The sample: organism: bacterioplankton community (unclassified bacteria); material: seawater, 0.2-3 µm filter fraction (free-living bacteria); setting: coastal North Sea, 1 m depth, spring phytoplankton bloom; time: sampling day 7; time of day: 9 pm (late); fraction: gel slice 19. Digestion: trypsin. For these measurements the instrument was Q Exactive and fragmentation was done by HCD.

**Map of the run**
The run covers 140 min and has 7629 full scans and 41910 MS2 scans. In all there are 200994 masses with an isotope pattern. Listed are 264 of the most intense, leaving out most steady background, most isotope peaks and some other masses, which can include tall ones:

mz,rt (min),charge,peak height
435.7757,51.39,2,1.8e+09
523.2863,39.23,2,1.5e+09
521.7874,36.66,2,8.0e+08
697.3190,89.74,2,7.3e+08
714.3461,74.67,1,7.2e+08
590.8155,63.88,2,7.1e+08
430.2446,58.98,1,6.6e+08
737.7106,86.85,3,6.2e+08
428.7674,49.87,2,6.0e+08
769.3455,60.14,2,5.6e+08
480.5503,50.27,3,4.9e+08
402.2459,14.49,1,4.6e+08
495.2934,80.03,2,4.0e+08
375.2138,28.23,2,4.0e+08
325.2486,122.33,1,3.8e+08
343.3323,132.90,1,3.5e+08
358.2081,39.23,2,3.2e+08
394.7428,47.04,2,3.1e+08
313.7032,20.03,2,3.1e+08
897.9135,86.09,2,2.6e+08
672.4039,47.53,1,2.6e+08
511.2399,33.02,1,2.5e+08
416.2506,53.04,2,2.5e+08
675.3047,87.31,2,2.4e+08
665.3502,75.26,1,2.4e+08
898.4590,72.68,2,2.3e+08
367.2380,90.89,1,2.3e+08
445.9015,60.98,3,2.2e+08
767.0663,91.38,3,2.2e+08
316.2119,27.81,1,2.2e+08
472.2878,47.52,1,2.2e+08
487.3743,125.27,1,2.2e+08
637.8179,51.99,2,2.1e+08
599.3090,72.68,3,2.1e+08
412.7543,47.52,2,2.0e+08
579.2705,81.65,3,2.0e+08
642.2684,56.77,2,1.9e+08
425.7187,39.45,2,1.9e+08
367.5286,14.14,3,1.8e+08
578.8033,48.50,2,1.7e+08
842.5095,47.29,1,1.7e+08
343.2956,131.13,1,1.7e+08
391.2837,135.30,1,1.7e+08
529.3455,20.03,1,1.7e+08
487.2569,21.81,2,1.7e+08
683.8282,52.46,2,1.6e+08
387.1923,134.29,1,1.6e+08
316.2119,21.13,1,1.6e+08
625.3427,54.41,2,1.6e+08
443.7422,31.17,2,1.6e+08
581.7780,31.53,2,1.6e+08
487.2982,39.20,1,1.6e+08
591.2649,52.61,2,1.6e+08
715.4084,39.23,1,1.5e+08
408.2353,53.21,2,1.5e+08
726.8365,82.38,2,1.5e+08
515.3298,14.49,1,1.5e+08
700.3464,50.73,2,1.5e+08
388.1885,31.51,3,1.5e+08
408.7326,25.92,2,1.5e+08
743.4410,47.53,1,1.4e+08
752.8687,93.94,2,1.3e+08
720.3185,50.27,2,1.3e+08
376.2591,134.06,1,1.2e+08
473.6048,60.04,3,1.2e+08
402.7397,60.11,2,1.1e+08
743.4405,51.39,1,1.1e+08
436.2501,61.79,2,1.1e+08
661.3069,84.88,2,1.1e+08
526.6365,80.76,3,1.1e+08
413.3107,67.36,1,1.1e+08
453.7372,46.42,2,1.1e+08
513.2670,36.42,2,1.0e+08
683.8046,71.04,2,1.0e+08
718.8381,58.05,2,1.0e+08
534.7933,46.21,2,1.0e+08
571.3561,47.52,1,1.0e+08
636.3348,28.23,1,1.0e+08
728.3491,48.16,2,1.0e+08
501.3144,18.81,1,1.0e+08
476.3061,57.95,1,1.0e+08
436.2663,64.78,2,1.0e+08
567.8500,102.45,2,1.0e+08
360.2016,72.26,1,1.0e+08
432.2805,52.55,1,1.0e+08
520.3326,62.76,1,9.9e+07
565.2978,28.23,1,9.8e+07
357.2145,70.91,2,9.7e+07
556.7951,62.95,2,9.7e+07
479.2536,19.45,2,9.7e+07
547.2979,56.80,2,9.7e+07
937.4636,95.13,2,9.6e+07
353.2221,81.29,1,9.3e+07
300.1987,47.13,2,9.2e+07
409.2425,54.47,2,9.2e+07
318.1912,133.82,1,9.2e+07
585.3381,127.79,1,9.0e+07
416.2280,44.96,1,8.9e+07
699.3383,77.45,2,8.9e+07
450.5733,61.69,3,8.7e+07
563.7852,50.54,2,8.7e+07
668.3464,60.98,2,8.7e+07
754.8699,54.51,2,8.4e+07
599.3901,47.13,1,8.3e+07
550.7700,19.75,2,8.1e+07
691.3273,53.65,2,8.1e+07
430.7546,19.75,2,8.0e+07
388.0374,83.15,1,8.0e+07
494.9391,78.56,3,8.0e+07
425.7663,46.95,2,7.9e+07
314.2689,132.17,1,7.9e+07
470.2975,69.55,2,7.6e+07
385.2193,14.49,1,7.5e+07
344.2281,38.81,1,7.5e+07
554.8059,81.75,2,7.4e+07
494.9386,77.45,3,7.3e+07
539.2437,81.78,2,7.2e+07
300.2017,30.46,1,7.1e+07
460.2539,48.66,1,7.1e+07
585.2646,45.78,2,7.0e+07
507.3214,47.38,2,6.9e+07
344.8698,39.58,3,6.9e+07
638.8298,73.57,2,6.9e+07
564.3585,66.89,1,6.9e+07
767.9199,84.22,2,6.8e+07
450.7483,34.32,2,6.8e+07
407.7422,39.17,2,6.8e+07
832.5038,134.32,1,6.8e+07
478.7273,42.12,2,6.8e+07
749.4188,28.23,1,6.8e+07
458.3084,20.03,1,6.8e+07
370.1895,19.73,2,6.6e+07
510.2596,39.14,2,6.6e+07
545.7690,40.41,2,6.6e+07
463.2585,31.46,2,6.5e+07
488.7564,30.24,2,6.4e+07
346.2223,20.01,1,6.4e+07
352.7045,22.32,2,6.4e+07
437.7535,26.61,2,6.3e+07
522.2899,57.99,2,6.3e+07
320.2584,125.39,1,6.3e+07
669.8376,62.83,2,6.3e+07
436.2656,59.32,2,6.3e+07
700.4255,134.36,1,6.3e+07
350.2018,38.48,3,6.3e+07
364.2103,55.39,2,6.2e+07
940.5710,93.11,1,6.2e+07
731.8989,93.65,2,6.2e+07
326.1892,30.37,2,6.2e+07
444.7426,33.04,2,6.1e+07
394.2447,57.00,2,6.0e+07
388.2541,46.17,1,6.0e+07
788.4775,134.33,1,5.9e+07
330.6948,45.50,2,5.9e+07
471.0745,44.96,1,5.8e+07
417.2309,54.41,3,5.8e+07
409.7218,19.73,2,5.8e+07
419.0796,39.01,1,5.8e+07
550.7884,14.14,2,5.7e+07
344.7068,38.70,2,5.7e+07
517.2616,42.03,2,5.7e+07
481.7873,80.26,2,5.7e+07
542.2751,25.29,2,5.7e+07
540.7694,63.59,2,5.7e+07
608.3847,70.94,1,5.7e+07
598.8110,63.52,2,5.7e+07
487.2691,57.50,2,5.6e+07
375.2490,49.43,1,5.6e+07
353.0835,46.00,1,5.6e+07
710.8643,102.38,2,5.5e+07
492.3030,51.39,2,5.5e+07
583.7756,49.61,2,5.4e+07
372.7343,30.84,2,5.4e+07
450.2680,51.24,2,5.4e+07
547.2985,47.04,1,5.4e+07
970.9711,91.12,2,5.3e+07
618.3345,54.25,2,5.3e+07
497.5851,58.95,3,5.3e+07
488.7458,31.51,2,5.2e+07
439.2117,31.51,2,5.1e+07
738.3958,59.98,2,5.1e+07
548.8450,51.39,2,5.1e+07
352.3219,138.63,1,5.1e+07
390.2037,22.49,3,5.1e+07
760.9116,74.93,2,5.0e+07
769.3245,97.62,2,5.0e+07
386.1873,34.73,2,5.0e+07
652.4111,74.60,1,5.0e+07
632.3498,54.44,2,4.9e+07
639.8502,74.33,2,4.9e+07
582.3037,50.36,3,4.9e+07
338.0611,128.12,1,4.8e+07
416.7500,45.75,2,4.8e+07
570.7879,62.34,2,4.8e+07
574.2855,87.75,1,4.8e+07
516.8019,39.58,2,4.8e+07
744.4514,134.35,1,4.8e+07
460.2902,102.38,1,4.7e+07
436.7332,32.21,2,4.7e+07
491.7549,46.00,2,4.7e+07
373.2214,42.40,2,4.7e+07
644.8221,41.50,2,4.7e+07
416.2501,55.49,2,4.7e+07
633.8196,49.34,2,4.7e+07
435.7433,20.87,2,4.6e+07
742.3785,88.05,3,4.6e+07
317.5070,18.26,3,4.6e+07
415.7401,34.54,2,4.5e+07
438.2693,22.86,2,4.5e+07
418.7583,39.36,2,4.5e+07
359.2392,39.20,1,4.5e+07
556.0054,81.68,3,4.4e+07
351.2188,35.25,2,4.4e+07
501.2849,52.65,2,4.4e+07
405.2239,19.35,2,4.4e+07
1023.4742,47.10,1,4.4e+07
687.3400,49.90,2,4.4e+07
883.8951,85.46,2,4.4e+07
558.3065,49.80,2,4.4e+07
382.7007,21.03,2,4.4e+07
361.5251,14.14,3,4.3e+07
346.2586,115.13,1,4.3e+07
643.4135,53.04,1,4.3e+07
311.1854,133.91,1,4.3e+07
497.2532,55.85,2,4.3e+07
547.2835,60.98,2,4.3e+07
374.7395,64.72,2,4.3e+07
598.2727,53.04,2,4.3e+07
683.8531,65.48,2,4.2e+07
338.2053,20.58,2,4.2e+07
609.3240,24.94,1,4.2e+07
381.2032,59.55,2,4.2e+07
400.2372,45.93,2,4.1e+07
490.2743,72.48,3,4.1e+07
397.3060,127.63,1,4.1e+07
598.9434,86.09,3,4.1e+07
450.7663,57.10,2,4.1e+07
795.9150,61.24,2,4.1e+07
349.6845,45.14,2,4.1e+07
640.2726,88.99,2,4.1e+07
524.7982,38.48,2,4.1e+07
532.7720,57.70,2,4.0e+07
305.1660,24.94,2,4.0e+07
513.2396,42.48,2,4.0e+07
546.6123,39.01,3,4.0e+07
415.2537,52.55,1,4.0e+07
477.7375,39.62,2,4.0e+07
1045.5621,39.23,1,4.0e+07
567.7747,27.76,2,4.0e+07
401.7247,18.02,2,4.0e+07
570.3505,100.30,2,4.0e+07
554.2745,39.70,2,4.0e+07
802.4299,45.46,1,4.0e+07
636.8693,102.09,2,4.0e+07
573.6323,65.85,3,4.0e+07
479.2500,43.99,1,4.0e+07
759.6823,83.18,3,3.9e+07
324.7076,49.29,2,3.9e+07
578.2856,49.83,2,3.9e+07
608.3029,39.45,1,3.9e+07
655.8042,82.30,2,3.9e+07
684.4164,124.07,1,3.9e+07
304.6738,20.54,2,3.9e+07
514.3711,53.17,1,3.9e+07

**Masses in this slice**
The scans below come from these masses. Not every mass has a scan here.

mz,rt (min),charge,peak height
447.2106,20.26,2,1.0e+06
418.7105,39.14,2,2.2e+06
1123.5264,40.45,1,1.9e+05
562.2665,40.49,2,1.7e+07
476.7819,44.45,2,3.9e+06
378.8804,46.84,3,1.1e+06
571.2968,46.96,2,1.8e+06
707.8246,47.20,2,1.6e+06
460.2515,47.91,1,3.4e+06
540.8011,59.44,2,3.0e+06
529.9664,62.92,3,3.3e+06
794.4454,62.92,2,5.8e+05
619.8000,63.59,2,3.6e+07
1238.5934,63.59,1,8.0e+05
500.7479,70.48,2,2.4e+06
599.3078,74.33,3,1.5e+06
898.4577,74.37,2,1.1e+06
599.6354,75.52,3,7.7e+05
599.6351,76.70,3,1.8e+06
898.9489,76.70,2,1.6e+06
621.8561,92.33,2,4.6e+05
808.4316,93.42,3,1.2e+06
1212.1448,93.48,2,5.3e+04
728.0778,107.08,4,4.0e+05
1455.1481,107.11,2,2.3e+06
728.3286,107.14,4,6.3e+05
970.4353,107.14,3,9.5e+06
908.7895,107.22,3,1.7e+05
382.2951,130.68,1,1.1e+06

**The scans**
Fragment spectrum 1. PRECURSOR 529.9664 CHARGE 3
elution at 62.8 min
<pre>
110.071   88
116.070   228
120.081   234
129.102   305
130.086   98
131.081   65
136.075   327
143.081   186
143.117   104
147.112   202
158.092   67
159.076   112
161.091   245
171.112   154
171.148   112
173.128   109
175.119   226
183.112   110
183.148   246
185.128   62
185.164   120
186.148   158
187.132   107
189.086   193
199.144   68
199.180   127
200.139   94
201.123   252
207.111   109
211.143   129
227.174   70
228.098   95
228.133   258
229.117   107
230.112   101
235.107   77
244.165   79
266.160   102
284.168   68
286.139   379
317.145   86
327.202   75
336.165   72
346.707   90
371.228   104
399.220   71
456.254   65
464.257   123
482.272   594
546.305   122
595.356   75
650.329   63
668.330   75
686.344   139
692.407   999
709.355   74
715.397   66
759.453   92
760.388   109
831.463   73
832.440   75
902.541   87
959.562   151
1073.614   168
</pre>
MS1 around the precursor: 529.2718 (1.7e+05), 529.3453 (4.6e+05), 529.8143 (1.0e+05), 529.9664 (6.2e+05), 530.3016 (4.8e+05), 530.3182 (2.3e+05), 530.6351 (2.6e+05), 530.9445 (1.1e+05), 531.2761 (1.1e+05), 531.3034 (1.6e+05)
Ion assignments:
110.07,immonium H
129.10,y1-H2O
130.09,y1-NH3
147.11,y1
161.09,a2
189.09,b2
228.10,b3-H2O
228.13,int. GAV
230.11,int. TGA
266.16,y2-H2O
284.17,y2
317.15,b4
327.20,int. GAVV
336.17,int. PTH
346.71,y6++
464.26,y4-H2O
482.27,y4
546.31,int. PLPTH
595.36,y5
668.33,b8-H2O
686.34,b8
692.41,y6
902.54,y8
959.56,y9
1073.61,y10
Peptide call: STGAVVNGPIPLPTHK (very high)

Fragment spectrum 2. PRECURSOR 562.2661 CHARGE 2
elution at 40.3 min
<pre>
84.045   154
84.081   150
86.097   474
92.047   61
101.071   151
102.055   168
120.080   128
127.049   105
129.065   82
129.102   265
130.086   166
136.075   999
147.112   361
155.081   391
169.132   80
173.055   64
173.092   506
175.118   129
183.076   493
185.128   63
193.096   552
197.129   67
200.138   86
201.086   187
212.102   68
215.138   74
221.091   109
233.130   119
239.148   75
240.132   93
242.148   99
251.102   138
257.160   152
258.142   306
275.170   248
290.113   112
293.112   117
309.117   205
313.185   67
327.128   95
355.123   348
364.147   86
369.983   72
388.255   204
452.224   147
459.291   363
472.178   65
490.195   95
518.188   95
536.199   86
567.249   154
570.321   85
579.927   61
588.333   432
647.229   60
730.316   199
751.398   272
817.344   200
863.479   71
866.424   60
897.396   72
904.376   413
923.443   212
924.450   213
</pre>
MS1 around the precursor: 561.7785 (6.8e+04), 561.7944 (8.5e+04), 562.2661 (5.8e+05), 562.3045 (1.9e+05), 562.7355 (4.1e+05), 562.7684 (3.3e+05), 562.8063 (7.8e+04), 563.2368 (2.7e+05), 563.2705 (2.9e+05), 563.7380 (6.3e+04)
Ion assignments:
84.05,immonium E-H2O
84.08,immonium K-NH3
86.10,immonium L/I
101.07,immonium Q
102.06,a1
129.07,int. AG
129.10,y1-H2O
130.09,y1-NH3
136.08,immonium Y
147.11,y1
173.06,int. GD
173.09,a2
183.08,b2-H2O
185.13,int. AL
201.09,b2
242.15,int. LQ
257.16,y2-H2O
258.14,y2-NH3
275.17,y2
293.11,int. YE
313.19,int. ALQ
355.12,b4-H2O
364.15,int. YEA
388.26,y3
459.29,y4
518.19,b5-H2O
536.20,b5
570.32,y5-H2O
588.33,y5
647.23,b6-H2O
751.40,y6
866.42,y7
923.44,y8
924.45,y8 isotope
Peptide call: EAGDYEALQK (very high)

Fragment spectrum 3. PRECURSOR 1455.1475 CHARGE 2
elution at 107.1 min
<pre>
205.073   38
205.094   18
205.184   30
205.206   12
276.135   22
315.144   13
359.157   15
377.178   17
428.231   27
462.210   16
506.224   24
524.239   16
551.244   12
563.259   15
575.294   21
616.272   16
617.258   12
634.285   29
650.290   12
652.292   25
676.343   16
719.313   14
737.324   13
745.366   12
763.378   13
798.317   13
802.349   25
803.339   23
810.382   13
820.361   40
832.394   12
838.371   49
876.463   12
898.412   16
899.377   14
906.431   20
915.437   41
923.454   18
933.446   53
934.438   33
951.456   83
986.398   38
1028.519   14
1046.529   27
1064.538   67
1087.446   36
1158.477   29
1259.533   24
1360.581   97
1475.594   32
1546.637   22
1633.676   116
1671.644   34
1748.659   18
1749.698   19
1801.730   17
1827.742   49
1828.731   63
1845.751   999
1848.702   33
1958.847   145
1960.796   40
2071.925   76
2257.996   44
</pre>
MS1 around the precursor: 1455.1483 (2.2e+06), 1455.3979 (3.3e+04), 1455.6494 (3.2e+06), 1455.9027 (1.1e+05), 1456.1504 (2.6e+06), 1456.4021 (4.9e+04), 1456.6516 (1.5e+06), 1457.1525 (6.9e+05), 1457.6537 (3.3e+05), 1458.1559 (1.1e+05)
Ion assignments:
276.14,int. FQ
315.14,int. QW
359.16,b4-H2O
377.18,int. TFQ
428.23,int. QWL
462.21,int. FQW
506.22,b5-H2O
524.24,b5
563.26,int. TFQW
575.29,int. FQWL
634.29,b6-H2O
652.29,b6
798.32,y6
810.38,a7
820.36,b7-H2O
838.37,b7
899.38,y7
933.45,b8-H2O
934.44,b8-NH3
951.46,b8
986.40,y8
1046.53,b9-H2O
1064.54,b9
1087.45,y9
1158.48,y10
1259.53,y11
1360.58,y12
1475.59,y13
1546.64,y14
1633.68,y15
1827.74,y17-H2O
1828.73,y17-NH3
1845.75,y17
1958.85,y18
2071.93,y19
2258.00,y20
Peptide call: TSSTFQWLIPDSADTTATSTNC(cam)AYDR (very high)

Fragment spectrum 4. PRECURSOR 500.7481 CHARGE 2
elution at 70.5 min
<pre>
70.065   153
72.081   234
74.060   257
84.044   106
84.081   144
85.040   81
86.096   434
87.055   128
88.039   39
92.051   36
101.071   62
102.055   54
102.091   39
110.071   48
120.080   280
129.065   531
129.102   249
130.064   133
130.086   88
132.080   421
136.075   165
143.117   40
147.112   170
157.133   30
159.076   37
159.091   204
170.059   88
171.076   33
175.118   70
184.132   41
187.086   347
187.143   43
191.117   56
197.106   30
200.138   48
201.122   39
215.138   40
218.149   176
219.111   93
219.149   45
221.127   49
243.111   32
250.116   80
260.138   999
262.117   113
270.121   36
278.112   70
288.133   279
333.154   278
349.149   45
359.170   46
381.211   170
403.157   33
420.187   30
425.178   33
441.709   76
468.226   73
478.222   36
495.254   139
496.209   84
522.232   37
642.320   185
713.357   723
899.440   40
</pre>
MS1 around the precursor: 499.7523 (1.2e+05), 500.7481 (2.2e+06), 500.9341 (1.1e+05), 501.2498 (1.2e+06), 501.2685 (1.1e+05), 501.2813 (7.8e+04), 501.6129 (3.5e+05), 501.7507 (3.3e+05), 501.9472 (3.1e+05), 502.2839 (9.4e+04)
Ion assignments:
74.06,a1
84.08,immonium K-NH3
87.06,immonium N
120.08,immonium F
129.10,y1-H2O
130.09,y1-NH3
136.08,immonium Y
147.11,y1
159.09,immonium W
191.12,int. AF-CO
200.14,y2-H2O
201.12,y2-NH3
218.15,y2
219.11,int. AF
250.12,int. NY-CO
260.14,a2
262.12,int. FN
270.12,b2-H2O
278.11,int. NY
288.13,b2
333.15,int. AFN
349.15,int. NYA
359.17,b3
381.21,y3
425.18,int. FNY
441.71,y7-NH3++
478.22,y4-NH3
495.25,y4
642.32,y5
713.36,y6
899.44,y7
Peptide call: TWAFNYAK (very high)

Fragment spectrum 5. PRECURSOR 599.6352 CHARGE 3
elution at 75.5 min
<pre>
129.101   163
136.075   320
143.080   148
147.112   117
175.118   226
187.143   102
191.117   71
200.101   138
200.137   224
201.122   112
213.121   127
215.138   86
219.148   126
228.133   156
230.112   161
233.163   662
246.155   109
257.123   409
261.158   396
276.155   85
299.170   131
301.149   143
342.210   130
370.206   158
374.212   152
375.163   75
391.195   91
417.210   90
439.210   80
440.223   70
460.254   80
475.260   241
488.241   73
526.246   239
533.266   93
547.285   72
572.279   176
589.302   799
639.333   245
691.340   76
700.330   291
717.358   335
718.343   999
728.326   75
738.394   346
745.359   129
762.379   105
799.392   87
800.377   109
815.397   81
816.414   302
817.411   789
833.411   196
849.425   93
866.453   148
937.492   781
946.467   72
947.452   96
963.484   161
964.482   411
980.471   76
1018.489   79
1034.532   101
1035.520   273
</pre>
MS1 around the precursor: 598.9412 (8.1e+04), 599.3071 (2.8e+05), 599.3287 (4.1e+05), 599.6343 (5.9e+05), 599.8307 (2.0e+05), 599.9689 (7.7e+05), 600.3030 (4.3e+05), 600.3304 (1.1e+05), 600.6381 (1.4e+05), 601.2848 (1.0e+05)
Ion assignments:
136.08,immonium Y
143.08,b2
175.12,y1
200.10,int. QA
200.14,int. NL-CO
228.13,int. NL
230.11,int. TQ
246.16,y2
257.12,b3
299.17,int. ANL
301.15,int. TQA
342.21,a4
370.21,b4
374.21,y3
391.20,int. NLY
475.26,y4
533.27,b5
572.28,y5-NH3
589.30,y5
700.33,y6-H2O
718.34,y6
762.38,b7
815.40,b8-H2O
817.41,y7
833.41,b8
946.47,y8-H2O
947.45,y8-NH3
964.48,y8
980.47,b9
1018.49,y9-NH3
1035.52,y9
Peptide call: AANLYTQAFVQ(deam)NTQAR (very high)

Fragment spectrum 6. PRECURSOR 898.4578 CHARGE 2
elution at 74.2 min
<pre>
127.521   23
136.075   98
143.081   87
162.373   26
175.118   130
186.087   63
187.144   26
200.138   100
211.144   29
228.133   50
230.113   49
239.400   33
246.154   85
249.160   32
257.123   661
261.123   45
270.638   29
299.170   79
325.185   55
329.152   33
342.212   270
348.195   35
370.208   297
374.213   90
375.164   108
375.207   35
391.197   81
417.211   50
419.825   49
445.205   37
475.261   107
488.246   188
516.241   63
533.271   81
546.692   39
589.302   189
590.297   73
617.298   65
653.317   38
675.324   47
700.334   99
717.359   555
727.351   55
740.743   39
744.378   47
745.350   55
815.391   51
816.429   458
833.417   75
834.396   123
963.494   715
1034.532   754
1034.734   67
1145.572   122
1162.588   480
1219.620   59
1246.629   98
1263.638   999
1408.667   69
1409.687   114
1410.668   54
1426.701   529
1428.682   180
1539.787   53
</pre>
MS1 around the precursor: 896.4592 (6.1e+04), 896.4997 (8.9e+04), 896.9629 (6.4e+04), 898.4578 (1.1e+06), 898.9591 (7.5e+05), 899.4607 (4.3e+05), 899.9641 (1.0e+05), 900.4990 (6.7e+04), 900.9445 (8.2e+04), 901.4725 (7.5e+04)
Relative to scan 5, the neutral mass is about 0.98 Da lighter. Recurring here: that scan's b4, b5, b8, y1, y2, y3, y4 and y5. Moved by the same mass: that scan's y6 to 717.36, y7 to 816.43, y8 to 963.49, y9 to 1034.53.
Ion assignments:
136.08,immonium Y
143.08,b2
175.12,y1
186.09,int. AN
200.14,int. NL-CO
228.13,int. NL
230.11,int. TQ
246.15,y2
257.12,b3
299.17,int. ANL
342.21,a4
370.21,b4
374.21,y3
391.20,int. NLY
475.26,y4
516.24,b5-NH3
533.27,b5
589.30,y5
700.33,y6-NH3
717.36,y6
745.35,b7-NH3
816.43,y7
833.42,b8
963.49,y8
1034.53,y9
1145.57,y10-NH3
1162.59,y10
1263.64,y11
1409.69,y12-NH3
1426.70,y12
1539.79,y13
Peptide call: AANLYTQAFVQNTQAR (very high)

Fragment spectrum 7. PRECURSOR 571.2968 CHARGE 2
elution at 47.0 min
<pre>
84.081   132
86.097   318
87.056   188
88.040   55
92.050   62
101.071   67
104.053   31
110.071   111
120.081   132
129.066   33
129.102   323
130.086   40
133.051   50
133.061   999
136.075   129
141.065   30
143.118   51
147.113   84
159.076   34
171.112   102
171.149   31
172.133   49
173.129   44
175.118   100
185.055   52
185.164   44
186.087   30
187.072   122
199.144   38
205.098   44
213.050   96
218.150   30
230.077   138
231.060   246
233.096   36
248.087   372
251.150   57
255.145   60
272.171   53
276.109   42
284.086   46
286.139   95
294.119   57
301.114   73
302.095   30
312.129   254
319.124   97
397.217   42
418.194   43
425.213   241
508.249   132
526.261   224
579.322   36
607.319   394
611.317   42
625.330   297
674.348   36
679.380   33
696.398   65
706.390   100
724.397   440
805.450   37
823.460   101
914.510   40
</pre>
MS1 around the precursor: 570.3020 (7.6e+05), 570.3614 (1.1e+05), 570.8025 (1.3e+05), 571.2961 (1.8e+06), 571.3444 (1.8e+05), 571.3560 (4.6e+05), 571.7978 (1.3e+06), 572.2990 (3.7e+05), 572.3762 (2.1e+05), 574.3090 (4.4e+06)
Ion assignments:
86.10,immonium L/I
87.06,immonium N
88.04,immonium D
110.07,immonium H
133.06,y1
143.12,int. VA-CO
159.08,int. AD-CO
171.11,int. VA
171.15,int. VV-CO
187.07,int. AD
199.14,int. VV
230.08,y2-H2O
231.06,y2-NH3
248.09,y2
251.15,int. HI
286.14,int. VAD
294.12,b3-H2O
301.11,y3-H2O
302.10,y3-NH3
312.13,b3
319.12,y3
397.22,a4
418.19,y4
425.21,b4
508.25,b5-H2O
526.26,b5
607.32,b6-H2O
625.33,b6
696.40,a7
706.39,b7-H2O
724.40,b7
805.45,b8-H2O
823.46,b8
Peptide call: SSHITVVVADN (very high)

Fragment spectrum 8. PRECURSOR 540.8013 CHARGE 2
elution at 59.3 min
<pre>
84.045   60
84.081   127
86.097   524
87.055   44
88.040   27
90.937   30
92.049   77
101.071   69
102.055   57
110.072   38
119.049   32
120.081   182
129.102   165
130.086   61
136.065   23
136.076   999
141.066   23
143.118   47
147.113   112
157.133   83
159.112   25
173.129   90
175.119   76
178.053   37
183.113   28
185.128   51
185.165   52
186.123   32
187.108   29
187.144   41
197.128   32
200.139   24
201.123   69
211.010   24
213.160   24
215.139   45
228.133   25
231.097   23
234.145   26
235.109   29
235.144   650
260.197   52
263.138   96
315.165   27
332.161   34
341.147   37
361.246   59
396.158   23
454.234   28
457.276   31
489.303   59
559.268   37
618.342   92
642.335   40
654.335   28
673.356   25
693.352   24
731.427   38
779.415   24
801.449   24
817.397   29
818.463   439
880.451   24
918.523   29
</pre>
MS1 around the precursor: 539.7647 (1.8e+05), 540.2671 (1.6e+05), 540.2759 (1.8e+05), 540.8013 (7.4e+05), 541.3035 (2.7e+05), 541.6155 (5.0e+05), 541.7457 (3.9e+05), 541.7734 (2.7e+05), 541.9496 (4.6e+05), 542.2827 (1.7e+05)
Ion assignments:
84.05,immonium E-H2O
84.08,immonium K-NH3
86.10,immonium L/I
101.07,immonium Q
102.06,immonium E
129.10,y1-H2O
130.09,y1-NH3
136.08,immonium Y
147.11,y1
159.11,int. VS-CO
173.13,int. SL-CO
183.11,int. SL-H2O
187.11,int. VS
187.14,int. TI-CO
197.13,int. TI-H2O
201.12,int. SL
215.14,int. TI
235.14,a2
260.20,y2
263.14,b2
332.16,b3-H2O
361.25,y3
489.30,y4
618.34,y5
731.43,y6
818.46,y7
Peptide call: YVSLEQTIK (high)

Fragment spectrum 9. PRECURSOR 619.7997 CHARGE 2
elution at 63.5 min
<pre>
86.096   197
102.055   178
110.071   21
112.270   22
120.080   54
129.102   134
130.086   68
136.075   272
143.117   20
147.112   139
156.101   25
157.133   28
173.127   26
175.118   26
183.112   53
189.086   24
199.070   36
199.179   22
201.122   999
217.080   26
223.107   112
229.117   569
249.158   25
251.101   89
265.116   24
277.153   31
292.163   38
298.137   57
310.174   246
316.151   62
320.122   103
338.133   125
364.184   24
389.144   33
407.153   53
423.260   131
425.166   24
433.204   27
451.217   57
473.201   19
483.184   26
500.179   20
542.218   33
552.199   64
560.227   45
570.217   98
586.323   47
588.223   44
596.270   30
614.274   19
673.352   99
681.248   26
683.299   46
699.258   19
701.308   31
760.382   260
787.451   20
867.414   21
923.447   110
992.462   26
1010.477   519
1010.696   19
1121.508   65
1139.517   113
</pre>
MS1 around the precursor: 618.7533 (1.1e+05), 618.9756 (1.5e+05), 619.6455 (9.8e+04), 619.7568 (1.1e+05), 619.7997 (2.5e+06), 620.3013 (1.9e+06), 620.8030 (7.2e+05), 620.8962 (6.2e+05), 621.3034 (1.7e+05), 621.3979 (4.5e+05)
Ion assignments:
86.10,immonium L/I
102.06,immonium E
129.10,y1-H2O
130.09,y1-NH3
136.08,immonium Y
147.11,y1
189.09,int. ES-CO
199.07,int. ES-H2O
201.12,a2
217.08,int. ES
223.11,int. SY-CO
229.12,b2
249.16,int. YI-CO
251.10,int. SY
277.15,int. YI
292.16,y2-H2O
298.14,b3-H2O
310.17,y2
316.15,b3
320.12,int. SYS-H2O
338.13,int. SYS
364.18,int. SYI
423.26,y3
425.17,int. SYSS
451.22,int. SSYI
586.32,y4
673.35,y5
760.38,y6
923.45,y7
992.46,y8-H2O
1010.48,y8
1121.51,y9-H2O
1139.52,y9
Peptide call: VESYSSYIYK (very high)

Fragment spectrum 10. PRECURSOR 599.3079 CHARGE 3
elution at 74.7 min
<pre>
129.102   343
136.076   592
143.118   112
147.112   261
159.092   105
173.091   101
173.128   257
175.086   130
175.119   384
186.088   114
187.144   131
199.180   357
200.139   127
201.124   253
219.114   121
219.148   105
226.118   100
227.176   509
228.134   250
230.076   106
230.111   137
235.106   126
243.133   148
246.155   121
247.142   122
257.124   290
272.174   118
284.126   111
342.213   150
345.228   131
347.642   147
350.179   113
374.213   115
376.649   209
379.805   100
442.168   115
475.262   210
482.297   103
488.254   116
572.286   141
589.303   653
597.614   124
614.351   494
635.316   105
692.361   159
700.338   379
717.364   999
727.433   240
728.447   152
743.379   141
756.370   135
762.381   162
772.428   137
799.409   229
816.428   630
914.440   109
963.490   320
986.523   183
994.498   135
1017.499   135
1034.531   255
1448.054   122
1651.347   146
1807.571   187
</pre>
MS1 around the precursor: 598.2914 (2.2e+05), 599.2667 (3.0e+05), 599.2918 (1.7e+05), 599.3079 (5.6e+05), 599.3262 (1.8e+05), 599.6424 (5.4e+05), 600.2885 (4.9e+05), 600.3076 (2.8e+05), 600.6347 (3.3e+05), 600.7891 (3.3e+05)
Same neutral mass as scan 6, at another charge and at about the same time. Recurring here: scan 6's y2, y3, y4, y5, y6, y7, y8 and y9.
Ion assignments:
136.08,immonium Y
175.12,y1
186.09,int. AN
200.14,int. NL-CO
219.11,int. AF
219.15,int. FV-CO
228.13,int. NL
230.11,int. TQ
246.16,y2
247.14,int. FV
257.12,b3
350.18,y6-H2O++
374.21,y3
475.26,y4
572.29,y5-NH3
589.30,y5
700.34,y6-NH3
717.36,y6
762.38,b7
799.41,y7-NH3
816.43,y7
963.49,y8
1017.50,y9-NH3
1034.53,y9
Peptide call: AANLYTQAFVQNTQAR (very high)

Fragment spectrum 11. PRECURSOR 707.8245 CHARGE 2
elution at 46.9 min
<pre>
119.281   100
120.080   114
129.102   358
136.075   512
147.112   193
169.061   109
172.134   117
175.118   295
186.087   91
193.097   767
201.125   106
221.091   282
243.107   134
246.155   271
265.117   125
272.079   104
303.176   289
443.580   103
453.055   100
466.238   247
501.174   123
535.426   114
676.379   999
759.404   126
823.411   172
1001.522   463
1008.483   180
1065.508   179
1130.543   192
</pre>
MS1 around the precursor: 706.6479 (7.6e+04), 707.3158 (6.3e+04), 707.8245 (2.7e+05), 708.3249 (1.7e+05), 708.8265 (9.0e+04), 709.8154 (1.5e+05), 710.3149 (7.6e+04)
Ion assignments:
136.08,immonium Y
175.12,y1
186.09,int. GQ
193.10,a2
221.09,b2
243.11,int. GGQ
303.18,y2
466.24,y3
676.38,y5
823.41,y6
1008.48,y8
1065.51,y9
Peptide call: GYEGGQM(ox)PLYQR (very high)

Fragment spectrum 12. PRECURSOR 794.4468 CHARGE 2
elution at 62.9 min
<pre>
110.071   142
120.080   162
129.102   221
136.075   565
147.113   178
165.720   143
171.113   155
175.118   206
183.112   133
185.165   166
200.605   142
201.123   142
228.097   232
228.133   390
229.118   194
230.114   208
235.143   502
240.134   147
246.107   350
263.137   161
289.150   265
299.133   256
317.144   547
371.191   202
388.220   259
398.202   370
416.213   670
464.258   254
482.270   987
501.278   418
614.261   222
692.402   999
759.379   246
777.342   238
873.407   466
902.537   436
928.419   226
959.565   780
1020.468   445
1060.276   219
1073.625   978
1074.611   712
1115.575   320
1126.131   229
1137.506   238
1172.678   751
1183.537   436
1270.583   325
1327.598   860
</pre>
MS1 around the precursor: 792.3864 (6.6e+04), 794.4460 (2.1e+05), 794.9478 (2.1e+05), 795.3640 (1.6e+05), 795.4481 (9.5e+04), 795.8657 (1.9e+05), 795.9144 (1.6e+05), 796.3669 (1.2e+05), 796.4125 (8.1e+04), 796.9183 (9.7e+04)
The same neutral mass as scan 1, in a different charge state and at about the same time. Shared peaks include scan 1's b4, y1, y4, y6, y8 and y9.
Ion assignments:
110.07,immonium H
129.10,y1-H2O
147.11,y1
171.11,int. AV
228.10,b3-H2O
228.13,int. GAV
230.11,int. TGA
246.11,b3
289.15,a4
299.13,b4-H2O
317.14,b4
388.22,a5
398.20,b5-H2O
416.21,b5
464.26,y4-H2O
482.27,y4
692.40,y6
902.54,y8
959.57,y9
1172.68,y11
Peptide call: STGAVVNGPIPLPTHK (very high)

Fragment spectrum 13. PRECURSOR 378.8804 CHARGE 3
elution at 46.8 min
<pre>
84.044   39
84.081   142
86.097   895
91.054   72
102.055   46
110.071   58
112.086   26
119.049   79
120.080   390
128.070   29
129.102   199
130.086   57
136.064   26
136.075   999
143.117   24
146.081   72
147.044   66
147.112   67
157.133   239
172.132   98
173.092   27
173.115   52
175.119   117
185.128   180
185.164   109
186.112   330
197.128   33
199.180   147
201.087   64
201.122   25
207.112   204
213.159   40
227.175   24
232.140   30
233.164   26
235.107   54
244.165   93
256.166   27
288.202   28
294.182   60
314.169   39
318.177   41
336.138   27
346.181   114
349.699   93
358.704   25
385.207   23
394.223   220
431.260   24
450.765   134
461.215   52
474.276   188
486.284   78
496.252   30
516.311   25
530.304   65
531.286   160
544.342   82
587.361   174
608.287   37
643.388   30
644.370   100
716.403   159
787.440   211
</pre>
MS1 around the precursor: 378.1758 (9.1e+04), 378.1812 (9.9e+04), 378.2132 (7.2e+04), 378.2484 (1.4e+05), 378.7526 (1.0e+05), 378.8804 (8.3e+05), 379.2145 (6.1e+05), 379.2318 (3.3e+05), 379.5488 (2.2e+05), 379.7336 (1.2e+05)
Ion assignments:
84.04,immonium E-H2O
86.10,immonium L/I
102.06,immonium E
112.09,immonium R-NH3
136.08,immonium Y
157.13,int. AL-CO
173.09,int. AE-CO
175.12,y1
185.13,int. AL
201.09,int. AE
207.11,a2
232.14,y2
235.11,b2
256.17,int. ALA
294.18,y5++
314.17,int. LAE
346.18,y3
349.70,y6-H2O++
358.70,y6++
385.21,int. ALAE
394.22,y7++
450.77,y8++
486.28,y9++
587.36,y5
716.40,y6
787.44,y7
Peptide call: YALAEVK(me)NGR (very low); YALAE(me)VKNGR (very low)

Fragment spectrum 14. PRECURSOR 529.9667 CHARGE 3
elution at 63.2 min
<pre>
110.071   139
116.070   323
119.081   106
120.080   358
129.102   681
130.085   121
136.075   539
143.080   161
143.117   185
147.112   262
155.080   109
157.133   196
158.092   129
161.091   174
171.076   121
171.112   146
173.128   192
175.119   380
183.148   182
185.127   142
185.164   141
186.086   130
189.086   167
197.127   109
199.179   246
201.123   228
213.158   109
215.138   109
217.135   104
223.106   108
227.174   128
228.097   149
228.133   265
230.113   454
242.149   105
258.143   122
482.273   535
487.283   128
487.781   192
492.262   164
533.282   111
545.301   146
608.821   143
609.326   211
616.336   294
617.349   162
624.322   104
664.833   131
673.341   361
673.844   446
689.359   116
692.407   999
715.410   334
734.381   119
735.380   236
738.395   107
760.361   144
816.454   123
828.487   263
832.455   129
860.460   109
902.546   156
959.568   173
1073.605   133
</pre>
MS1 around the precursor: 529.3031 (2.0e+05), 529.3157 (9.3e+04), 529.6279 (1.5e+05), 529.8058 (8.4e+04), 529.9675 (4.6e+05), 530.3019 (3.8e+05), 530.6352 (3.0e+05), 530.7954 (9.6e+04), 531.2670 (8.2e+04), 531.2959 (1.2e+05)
Same neutral mass as scan 12, in a different charge state and at about the same time. Shared peaks include that scan's y1, y4, y6, y8 and y9.
Ion assignments:
110.07,immonium H
129.10,y1-H2O
130.09,y1-NH3
147.11,y1
161.09,a2
171.08,b2-H2O
189.09,b2
228.10,b3-H2O
228.13,int. GAV
230.11,int. TGA
482.27,y4
692.41,y6
902.55,y8
959.57,y9
1073.61,y10
Peptide call: STGAVVNGPIPLPTHK (high)

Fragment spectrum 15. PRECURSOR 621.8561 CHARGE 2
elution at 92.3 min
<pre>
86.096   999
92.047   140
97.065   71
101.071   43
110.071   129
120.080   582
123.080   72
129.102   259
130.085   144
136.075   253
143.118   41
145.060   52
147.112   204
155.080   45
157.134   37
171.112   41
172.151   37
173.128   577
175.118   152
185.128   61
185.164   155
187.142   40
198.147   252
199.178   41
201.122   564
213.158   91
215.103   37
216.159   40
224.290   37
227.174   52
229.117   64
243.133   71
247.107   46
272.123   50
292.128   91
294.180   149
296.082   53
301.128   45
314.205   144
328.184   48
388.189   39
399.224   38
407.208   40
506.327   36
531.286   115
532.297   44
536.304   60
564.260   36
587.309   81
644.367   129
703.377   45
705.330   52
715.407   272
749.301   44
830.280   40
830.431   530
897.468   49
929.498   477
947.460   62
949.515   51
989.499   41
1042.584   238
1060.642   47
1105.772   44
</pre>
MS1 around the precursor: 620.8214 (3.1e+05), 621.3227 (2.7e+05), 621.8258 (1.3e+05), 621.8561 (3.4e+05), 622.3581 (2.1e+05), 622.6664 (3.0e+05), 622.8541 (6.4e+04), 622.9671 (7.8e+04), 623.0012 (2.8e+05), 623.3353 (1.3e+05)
Ion assignments:
86.10,immonium L/I
157.13,int. AL-CO
173.13,a2
175.12,y1
185.13,int. AL
185.16,int. IV-CO
199.18,int. II-CO
201.12,b2
213.16,int. IV
215.10,int. VD
227.17,int. II
243.13,int. IE
314.21,b3
328.18,int. IVD
399.22,int. IVDA
407.21,y7-NH3++
531.29,y4
644.37,y5
715.41,y6
830.43,y7
929.50,y8
1042.58,y9
Peptide call: SIIVDALNIER (very high)

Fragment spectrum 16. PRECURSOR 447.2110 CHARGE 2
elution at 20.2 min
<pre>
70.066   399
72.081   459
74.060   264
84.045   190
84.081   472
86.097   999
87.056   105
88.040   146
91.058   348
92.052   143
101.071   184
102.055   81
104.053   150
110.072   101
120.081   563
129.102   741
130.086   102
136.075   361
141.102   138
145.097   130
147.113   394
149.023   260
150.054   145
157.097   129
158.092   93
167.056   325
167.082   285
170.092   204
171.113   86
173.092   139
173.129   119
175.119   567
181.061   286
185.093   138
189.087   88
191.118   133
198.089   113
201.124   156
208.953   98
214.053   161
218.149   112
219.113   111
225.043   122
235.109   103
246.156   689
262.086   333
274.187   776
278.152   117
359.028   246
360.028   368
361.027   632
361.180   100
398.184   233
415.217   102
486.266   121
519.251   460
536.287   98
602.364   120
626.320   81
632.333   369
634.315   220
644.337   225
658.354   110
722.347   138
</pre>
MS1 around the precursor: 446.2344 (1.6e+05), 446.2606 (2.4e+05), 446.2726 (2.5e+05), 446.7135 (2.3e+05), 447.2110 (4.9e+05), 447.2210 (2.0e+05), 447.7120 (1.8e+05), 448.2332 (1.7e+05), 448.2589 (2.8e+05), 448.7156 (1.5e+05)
Ion assignments:
86.10,immonium L/I
87.06,a1
88.04,immonium D
104.05,immonium M
158.09,y1-NH3
175.12,y1
198.09,b2-CH4SO
246.16,y2
262.09,b2
361.18,y3
519.25,y5
632.33,y6
Peptide call: NM(ox)LSADAR (moderate)

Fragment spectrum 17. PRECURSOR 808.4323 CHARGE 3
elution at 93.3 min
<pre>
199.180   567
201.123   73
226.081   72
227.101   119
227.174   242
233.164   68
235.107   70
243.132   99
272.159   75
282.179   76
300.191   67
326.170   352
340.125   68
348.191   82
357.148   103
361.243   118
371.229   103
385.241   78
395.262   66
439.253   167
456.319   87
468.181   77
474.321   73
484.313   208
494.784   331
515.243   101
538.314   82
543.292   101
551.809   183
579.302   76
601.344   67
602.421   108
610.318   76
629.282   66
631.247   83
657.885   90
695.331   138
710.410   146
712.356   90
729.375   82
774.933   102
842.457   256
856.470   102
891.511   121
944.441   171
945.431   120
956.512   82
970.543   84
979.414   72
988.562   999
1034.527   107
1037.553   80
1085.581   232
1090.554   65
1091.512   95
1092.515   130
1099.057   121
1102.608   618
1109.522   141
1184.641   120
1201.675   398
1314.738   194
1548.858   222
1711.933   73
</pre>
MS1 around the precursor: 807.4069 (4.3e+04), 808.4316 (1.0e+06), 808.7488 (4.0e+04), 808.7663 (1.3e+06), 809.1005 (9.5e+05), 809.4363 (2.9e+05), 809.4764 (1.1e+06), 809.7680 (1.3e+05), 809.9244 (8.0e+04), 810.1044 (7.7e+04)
Ion assignments:
199.18,a2
227.17,b2
235.11,int. SF
243.13,int. LE
348.19,int. SFI
357.15,int. NNQ
361.24,y3
456.32,y4-H2O
474.32,y4
494.78,y9++
515.24,int. PSSDK
543.29,y10-NH3++
551.81,y10++
601.34,y11++
602.42,y5
657.89,y12++
695.33,b6-NH3
712.36,b6
774.93,y14++
856.47,y15++
891.51,y8
944.44,b8-H2O
945.43,b8-NH3
970.54,y9-H2O
988.56,y9
1034.53,y18++
1085.58,y10-NH3
1090.55,y19-NH3++
1091.51,b9-H2O
1092.52,b9-H2O isotope
1099.06,y19++
1102.61,y10
1109.52,b9
1184.64,y11-NH3
1201.68,y11
1548.86,y14
1711.93,y15
Peptide call: LLENNQYSFIVNPSSDKITIK (very high)

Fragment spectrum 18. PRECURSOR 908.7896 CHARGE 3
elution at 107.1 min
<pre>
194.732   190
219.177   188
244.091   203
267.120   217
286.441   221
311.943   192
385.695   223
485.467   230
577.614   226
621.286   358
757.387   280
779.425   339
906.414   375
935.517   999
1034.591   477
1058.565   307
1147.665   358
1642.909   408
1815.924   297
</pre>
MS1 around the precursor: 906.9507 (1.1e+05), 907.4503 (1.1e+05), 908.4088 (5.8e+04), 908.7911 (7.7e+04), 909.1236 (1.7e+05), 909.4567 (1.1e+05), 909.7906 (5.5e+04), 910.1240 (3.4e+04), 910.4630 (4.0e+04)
Ion assignments:
244.09,int. DQ
621.29,b5
779.43,y6
906.41,b8
935.52,y8
1034.59,y9
1147.67,y10
Peptide call: YTEQVADVPAGNTC(cam)ALVGVDQYLLK (high)

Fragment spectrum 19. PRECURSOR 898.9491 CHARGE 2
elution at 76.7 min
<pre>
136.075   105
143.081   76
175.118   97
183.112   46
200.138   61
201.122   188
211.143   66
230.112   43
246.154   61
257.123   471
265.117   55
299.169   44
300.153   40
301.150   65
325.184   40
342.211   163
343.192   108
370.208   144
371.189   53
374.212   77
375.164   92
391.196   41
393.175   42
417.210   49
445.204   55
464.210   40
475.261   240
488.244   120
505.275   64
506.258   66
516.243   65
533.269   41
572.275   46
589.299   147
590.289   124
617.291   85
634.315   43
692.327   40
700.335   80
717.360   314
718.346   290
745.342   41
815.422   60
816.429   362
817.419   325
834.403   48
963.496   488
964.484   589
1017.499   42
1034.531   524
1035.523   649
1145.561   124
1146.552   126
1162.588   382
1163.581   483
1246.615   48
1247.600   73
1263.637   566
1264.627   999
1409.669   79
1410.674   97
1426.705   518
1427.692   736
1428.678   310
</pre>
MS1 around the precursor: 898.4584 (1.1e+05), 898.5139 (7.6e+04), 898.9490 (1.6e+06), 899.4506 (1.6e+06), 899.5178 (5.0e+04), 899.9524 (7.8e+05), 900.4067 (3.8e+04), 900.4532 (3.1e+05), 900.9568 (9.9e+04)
The same neutral mass as scan 5, in a different charge state. A modification may sit on another residue here, which would move the fragments between the two sites. The peaks in common include that scan's b3, b4, b5, y1, y2, y3, y4 and y5.
Ion assignments:
136.08,immonium Y
143.08,b2
175.12,y1
230.11,int. TQ
246.15,y2
257.12,b3
265.12,int. YT
299.17,int. ANL
301.15,int. TQA
342.21,a4
370.21,b4
374.21,y3
391.20,int. NLY
475.26,y4
505.28,a5
516.24,b5-NH3
533.27,b5
572.28,y5-NH3
589.30,y5
617.29,b6-NH3
634.32,b6
700.34,y6-NH3
717.36,y6
745.34,b7-H2O
816.43,y7
834.40,b8
963.50,y8
1017.50,y9-NH3
1034.53,y9
1145.56,y10-H2O
1146.55,y10-NH3
1163.58,y10
1246.62,y11-H2O
1247.60,y11-NH3
1264.63,y11
1409.67,y12-H2O
1410.67,y12-H2O isotope
1427.69,y12
Peptide call: AANLYTQ(deam)AFVQNTQAR (moderate); AANLYTQAFVQN(deam)TQAR (very low); AANLYTQAFVQ(deam)NTQAR (very low)

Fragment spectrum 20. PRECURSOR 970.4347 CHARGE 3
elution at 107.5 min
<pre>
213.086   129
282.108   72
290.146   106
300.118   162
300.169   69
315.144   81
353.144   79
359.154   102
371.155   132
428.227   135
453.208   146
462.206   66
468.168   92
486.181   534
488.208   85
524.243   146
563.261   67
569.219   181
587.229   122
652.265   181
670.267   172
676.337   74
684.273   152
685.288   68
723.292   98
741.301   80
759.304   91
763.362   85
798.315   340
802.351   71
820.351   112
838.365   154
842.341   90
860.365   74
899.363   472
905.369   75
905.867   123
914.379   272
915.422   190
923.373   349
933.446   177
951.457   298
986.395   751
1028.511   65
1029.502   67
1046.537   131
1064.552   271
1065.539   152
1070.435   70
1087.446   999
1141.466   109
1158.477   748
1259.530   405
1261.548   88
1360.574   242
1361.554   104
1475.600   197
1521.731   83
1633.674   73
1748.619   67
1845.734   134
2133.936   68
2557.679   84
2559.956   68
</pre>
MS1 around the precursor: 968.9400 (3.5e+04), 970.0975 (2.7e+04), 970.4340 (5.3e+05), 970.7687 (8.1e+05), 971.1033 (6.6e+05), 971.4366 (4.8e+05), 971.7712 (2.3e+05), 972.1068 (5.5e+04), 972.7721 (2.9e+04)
Same neutral mass as scan 3, at another charge and at about the same time. Recurring here: scan 3's y8, y9, y10, y11, y12, y13, y15 and y17.
Ion assignments:
213.09,int. PD
282.11,int. PDS-H2O
290.15,y2
300.12,int. PDS
300.17,int. WL
315.14,int. QW
359.15,b4-H2O
371.16,int. PDSA
428.23,int. QWL
453.21,y3
486.18,int. PDSAD
563.26,int. TFQW
587.23,int. PDSADT
684.27,y5
798.32,y6
820.35,b7-H2O
838.37,b7
899.36,y7
914.38,y17-H2O++
923.37,y17++
933.45,b8-H2O
951.46,b8
986.40,y8
1046.54,b9-H2O
1064.55,b9
1070.44,y9-NH3
1087.45,y9
1141.47,y10-NH3
1158.48,y10
1259.53,y11
1360.57,y12
1475.60,y13
1633.67,y15
1845.73,y17
Peptide call: TSSTFQWLIPDSADTTATSTNC(cam)AYDR (very high)

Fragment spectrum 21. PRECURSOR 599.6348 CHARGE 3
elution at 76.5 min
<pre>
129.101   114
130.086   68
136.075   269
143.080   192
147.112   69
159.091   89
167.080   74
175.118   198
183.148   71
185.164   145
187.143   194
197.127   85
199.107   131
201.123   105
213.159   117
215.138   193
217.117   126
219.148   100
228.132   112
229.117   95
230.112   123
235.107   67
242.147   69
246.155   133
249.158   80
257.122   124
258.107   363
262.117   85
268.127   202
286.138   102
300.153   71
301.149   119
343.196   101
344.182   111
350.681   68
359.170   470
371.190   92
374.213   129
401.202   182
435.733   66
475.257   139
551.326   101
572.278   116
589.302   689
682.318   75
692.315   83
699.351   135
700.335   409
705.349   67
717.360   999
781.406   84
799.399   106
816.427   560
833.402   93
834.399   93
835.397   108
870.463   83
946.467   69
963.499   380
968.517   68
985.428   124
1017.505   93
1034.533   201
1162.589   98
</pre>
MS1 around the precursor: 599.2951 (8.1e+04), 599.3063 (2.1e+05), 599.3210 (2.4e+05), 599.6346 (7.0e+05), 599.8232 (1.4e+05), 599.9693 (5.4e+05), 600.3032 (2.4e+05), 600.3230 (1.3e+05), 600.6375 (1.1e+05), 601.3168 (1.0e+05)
Same precursor as scan 5. A modification may sit on another residue here, which would move the fragments between the two sites. Recurring here: scan 5's b2, y1, y2, y3, y4 and y5.
Ion assignments:
136.08,immonium Y
143.08,b2
175.12,y1
201.12,int. N(deam)L-CO
228.13,int. VQ
229.12,int. N(deam)L
230.11,a3
246.16,y2
258.11,b3
300.15,int. AN(deam)L
301.15,int. TQA
343.20,a4
371.19,b4
374.21,y3
475.26,y4
572.28,y5-NH3
589.30,y5
699.35,y6-H2O
700.34,y6-NH3
717.36,y6
799.40,y7-NH3
816.43,y7
834.40,b8
946.47,y8-NH3
963.50,y8
1017.51,y9-NH3
1034.53,y9
1162.59,y10
Peptide call: AAN(deam)LYTQAFVQNTQAR (very high)

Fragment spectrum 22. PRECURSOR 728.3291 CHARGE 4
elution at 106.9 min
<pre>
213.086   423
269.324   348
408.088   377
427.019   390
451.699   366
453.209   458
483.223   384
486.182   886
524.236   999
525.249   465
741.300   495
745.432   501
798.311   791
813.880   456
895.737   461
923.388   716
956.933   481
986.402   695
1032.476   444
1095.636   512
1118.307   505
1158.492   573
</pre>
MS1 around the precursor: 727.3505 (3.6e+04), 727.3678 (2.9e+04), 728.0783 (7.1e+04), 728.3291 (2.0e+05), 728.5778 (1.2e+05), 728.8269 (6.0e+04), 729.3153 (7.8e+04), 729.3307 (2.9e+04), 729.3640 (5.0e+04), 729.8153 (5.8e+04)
Ion assignments:
453.21,y3
486.18,int. PDSAD
524.24,b5
798.31,y6
923.39,y17++
986.40,y8
1158.49,y10
Peptide call: TSSTFQWLIPDSADTTATSTNC(cam)AYDR via the M+1 peak (low)

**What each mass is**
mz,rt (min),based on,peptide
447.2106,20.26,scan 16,NM(ox)LSADAR (uncertain)
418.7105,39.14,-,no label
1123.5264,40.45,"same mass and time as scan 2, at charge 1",EAGDYEALQK
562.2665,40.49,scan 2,EAGDYEALQK
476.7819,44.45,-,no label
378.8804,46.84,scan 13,YALAEVK(me)NGR (only a guess)
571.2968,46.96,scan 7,SSHITVVVADN
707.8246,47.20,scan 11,GYEGGQM(ox)PLYQR
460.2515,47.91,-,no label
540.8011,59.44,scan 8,YVSLEQTIK
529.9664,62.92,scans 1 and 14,STGAVVNGPIPLPTHK
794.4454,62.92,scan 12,STGAVVNGPIPLPTHK
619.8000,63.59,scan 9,VESYSSYIYK
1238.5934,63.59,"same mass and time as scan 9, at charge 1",VESYSSYIYK
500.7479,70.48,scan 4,TWAFNYAK
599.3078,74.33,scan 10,AANLYTQAFVQNTQAR
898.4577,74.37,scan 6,AANLYTQAFVQNTQAR
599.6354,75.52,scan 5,AANLYTQAFVQ(deam)NTQAR
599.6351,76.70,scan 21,AAN(deam)LYTQAFVQNTQAR
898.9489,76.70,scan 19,AANLYTQ(deam)AFVQNTQAR (site uncertain)
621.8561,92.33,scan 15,SIIVDALNIER
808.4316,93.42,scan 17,LLENNQYSFIVNPSSDKITIK
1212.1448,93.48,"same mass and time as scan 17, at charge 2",LLENNQYSFIVNPSSDKITIK
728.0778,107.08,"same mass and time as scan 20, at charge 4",TSSTFQWLIPDSADTTATSTNC(cam)AYDR
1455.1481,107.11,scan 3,TSSTFQWLIPDSADTTATSTNC(cam)AYDR
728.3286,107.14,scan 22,TSSTFQWLIPDSADTTATSTNC(cam)AYDR via the M+1 peak (uncertain)
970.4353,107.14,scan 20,TSSTFQWLIPDSADTTATSTNC(cam)AYDR
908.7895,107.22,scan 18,YTEQVADVPAGNTC(cam)ALVGVDQYLLK
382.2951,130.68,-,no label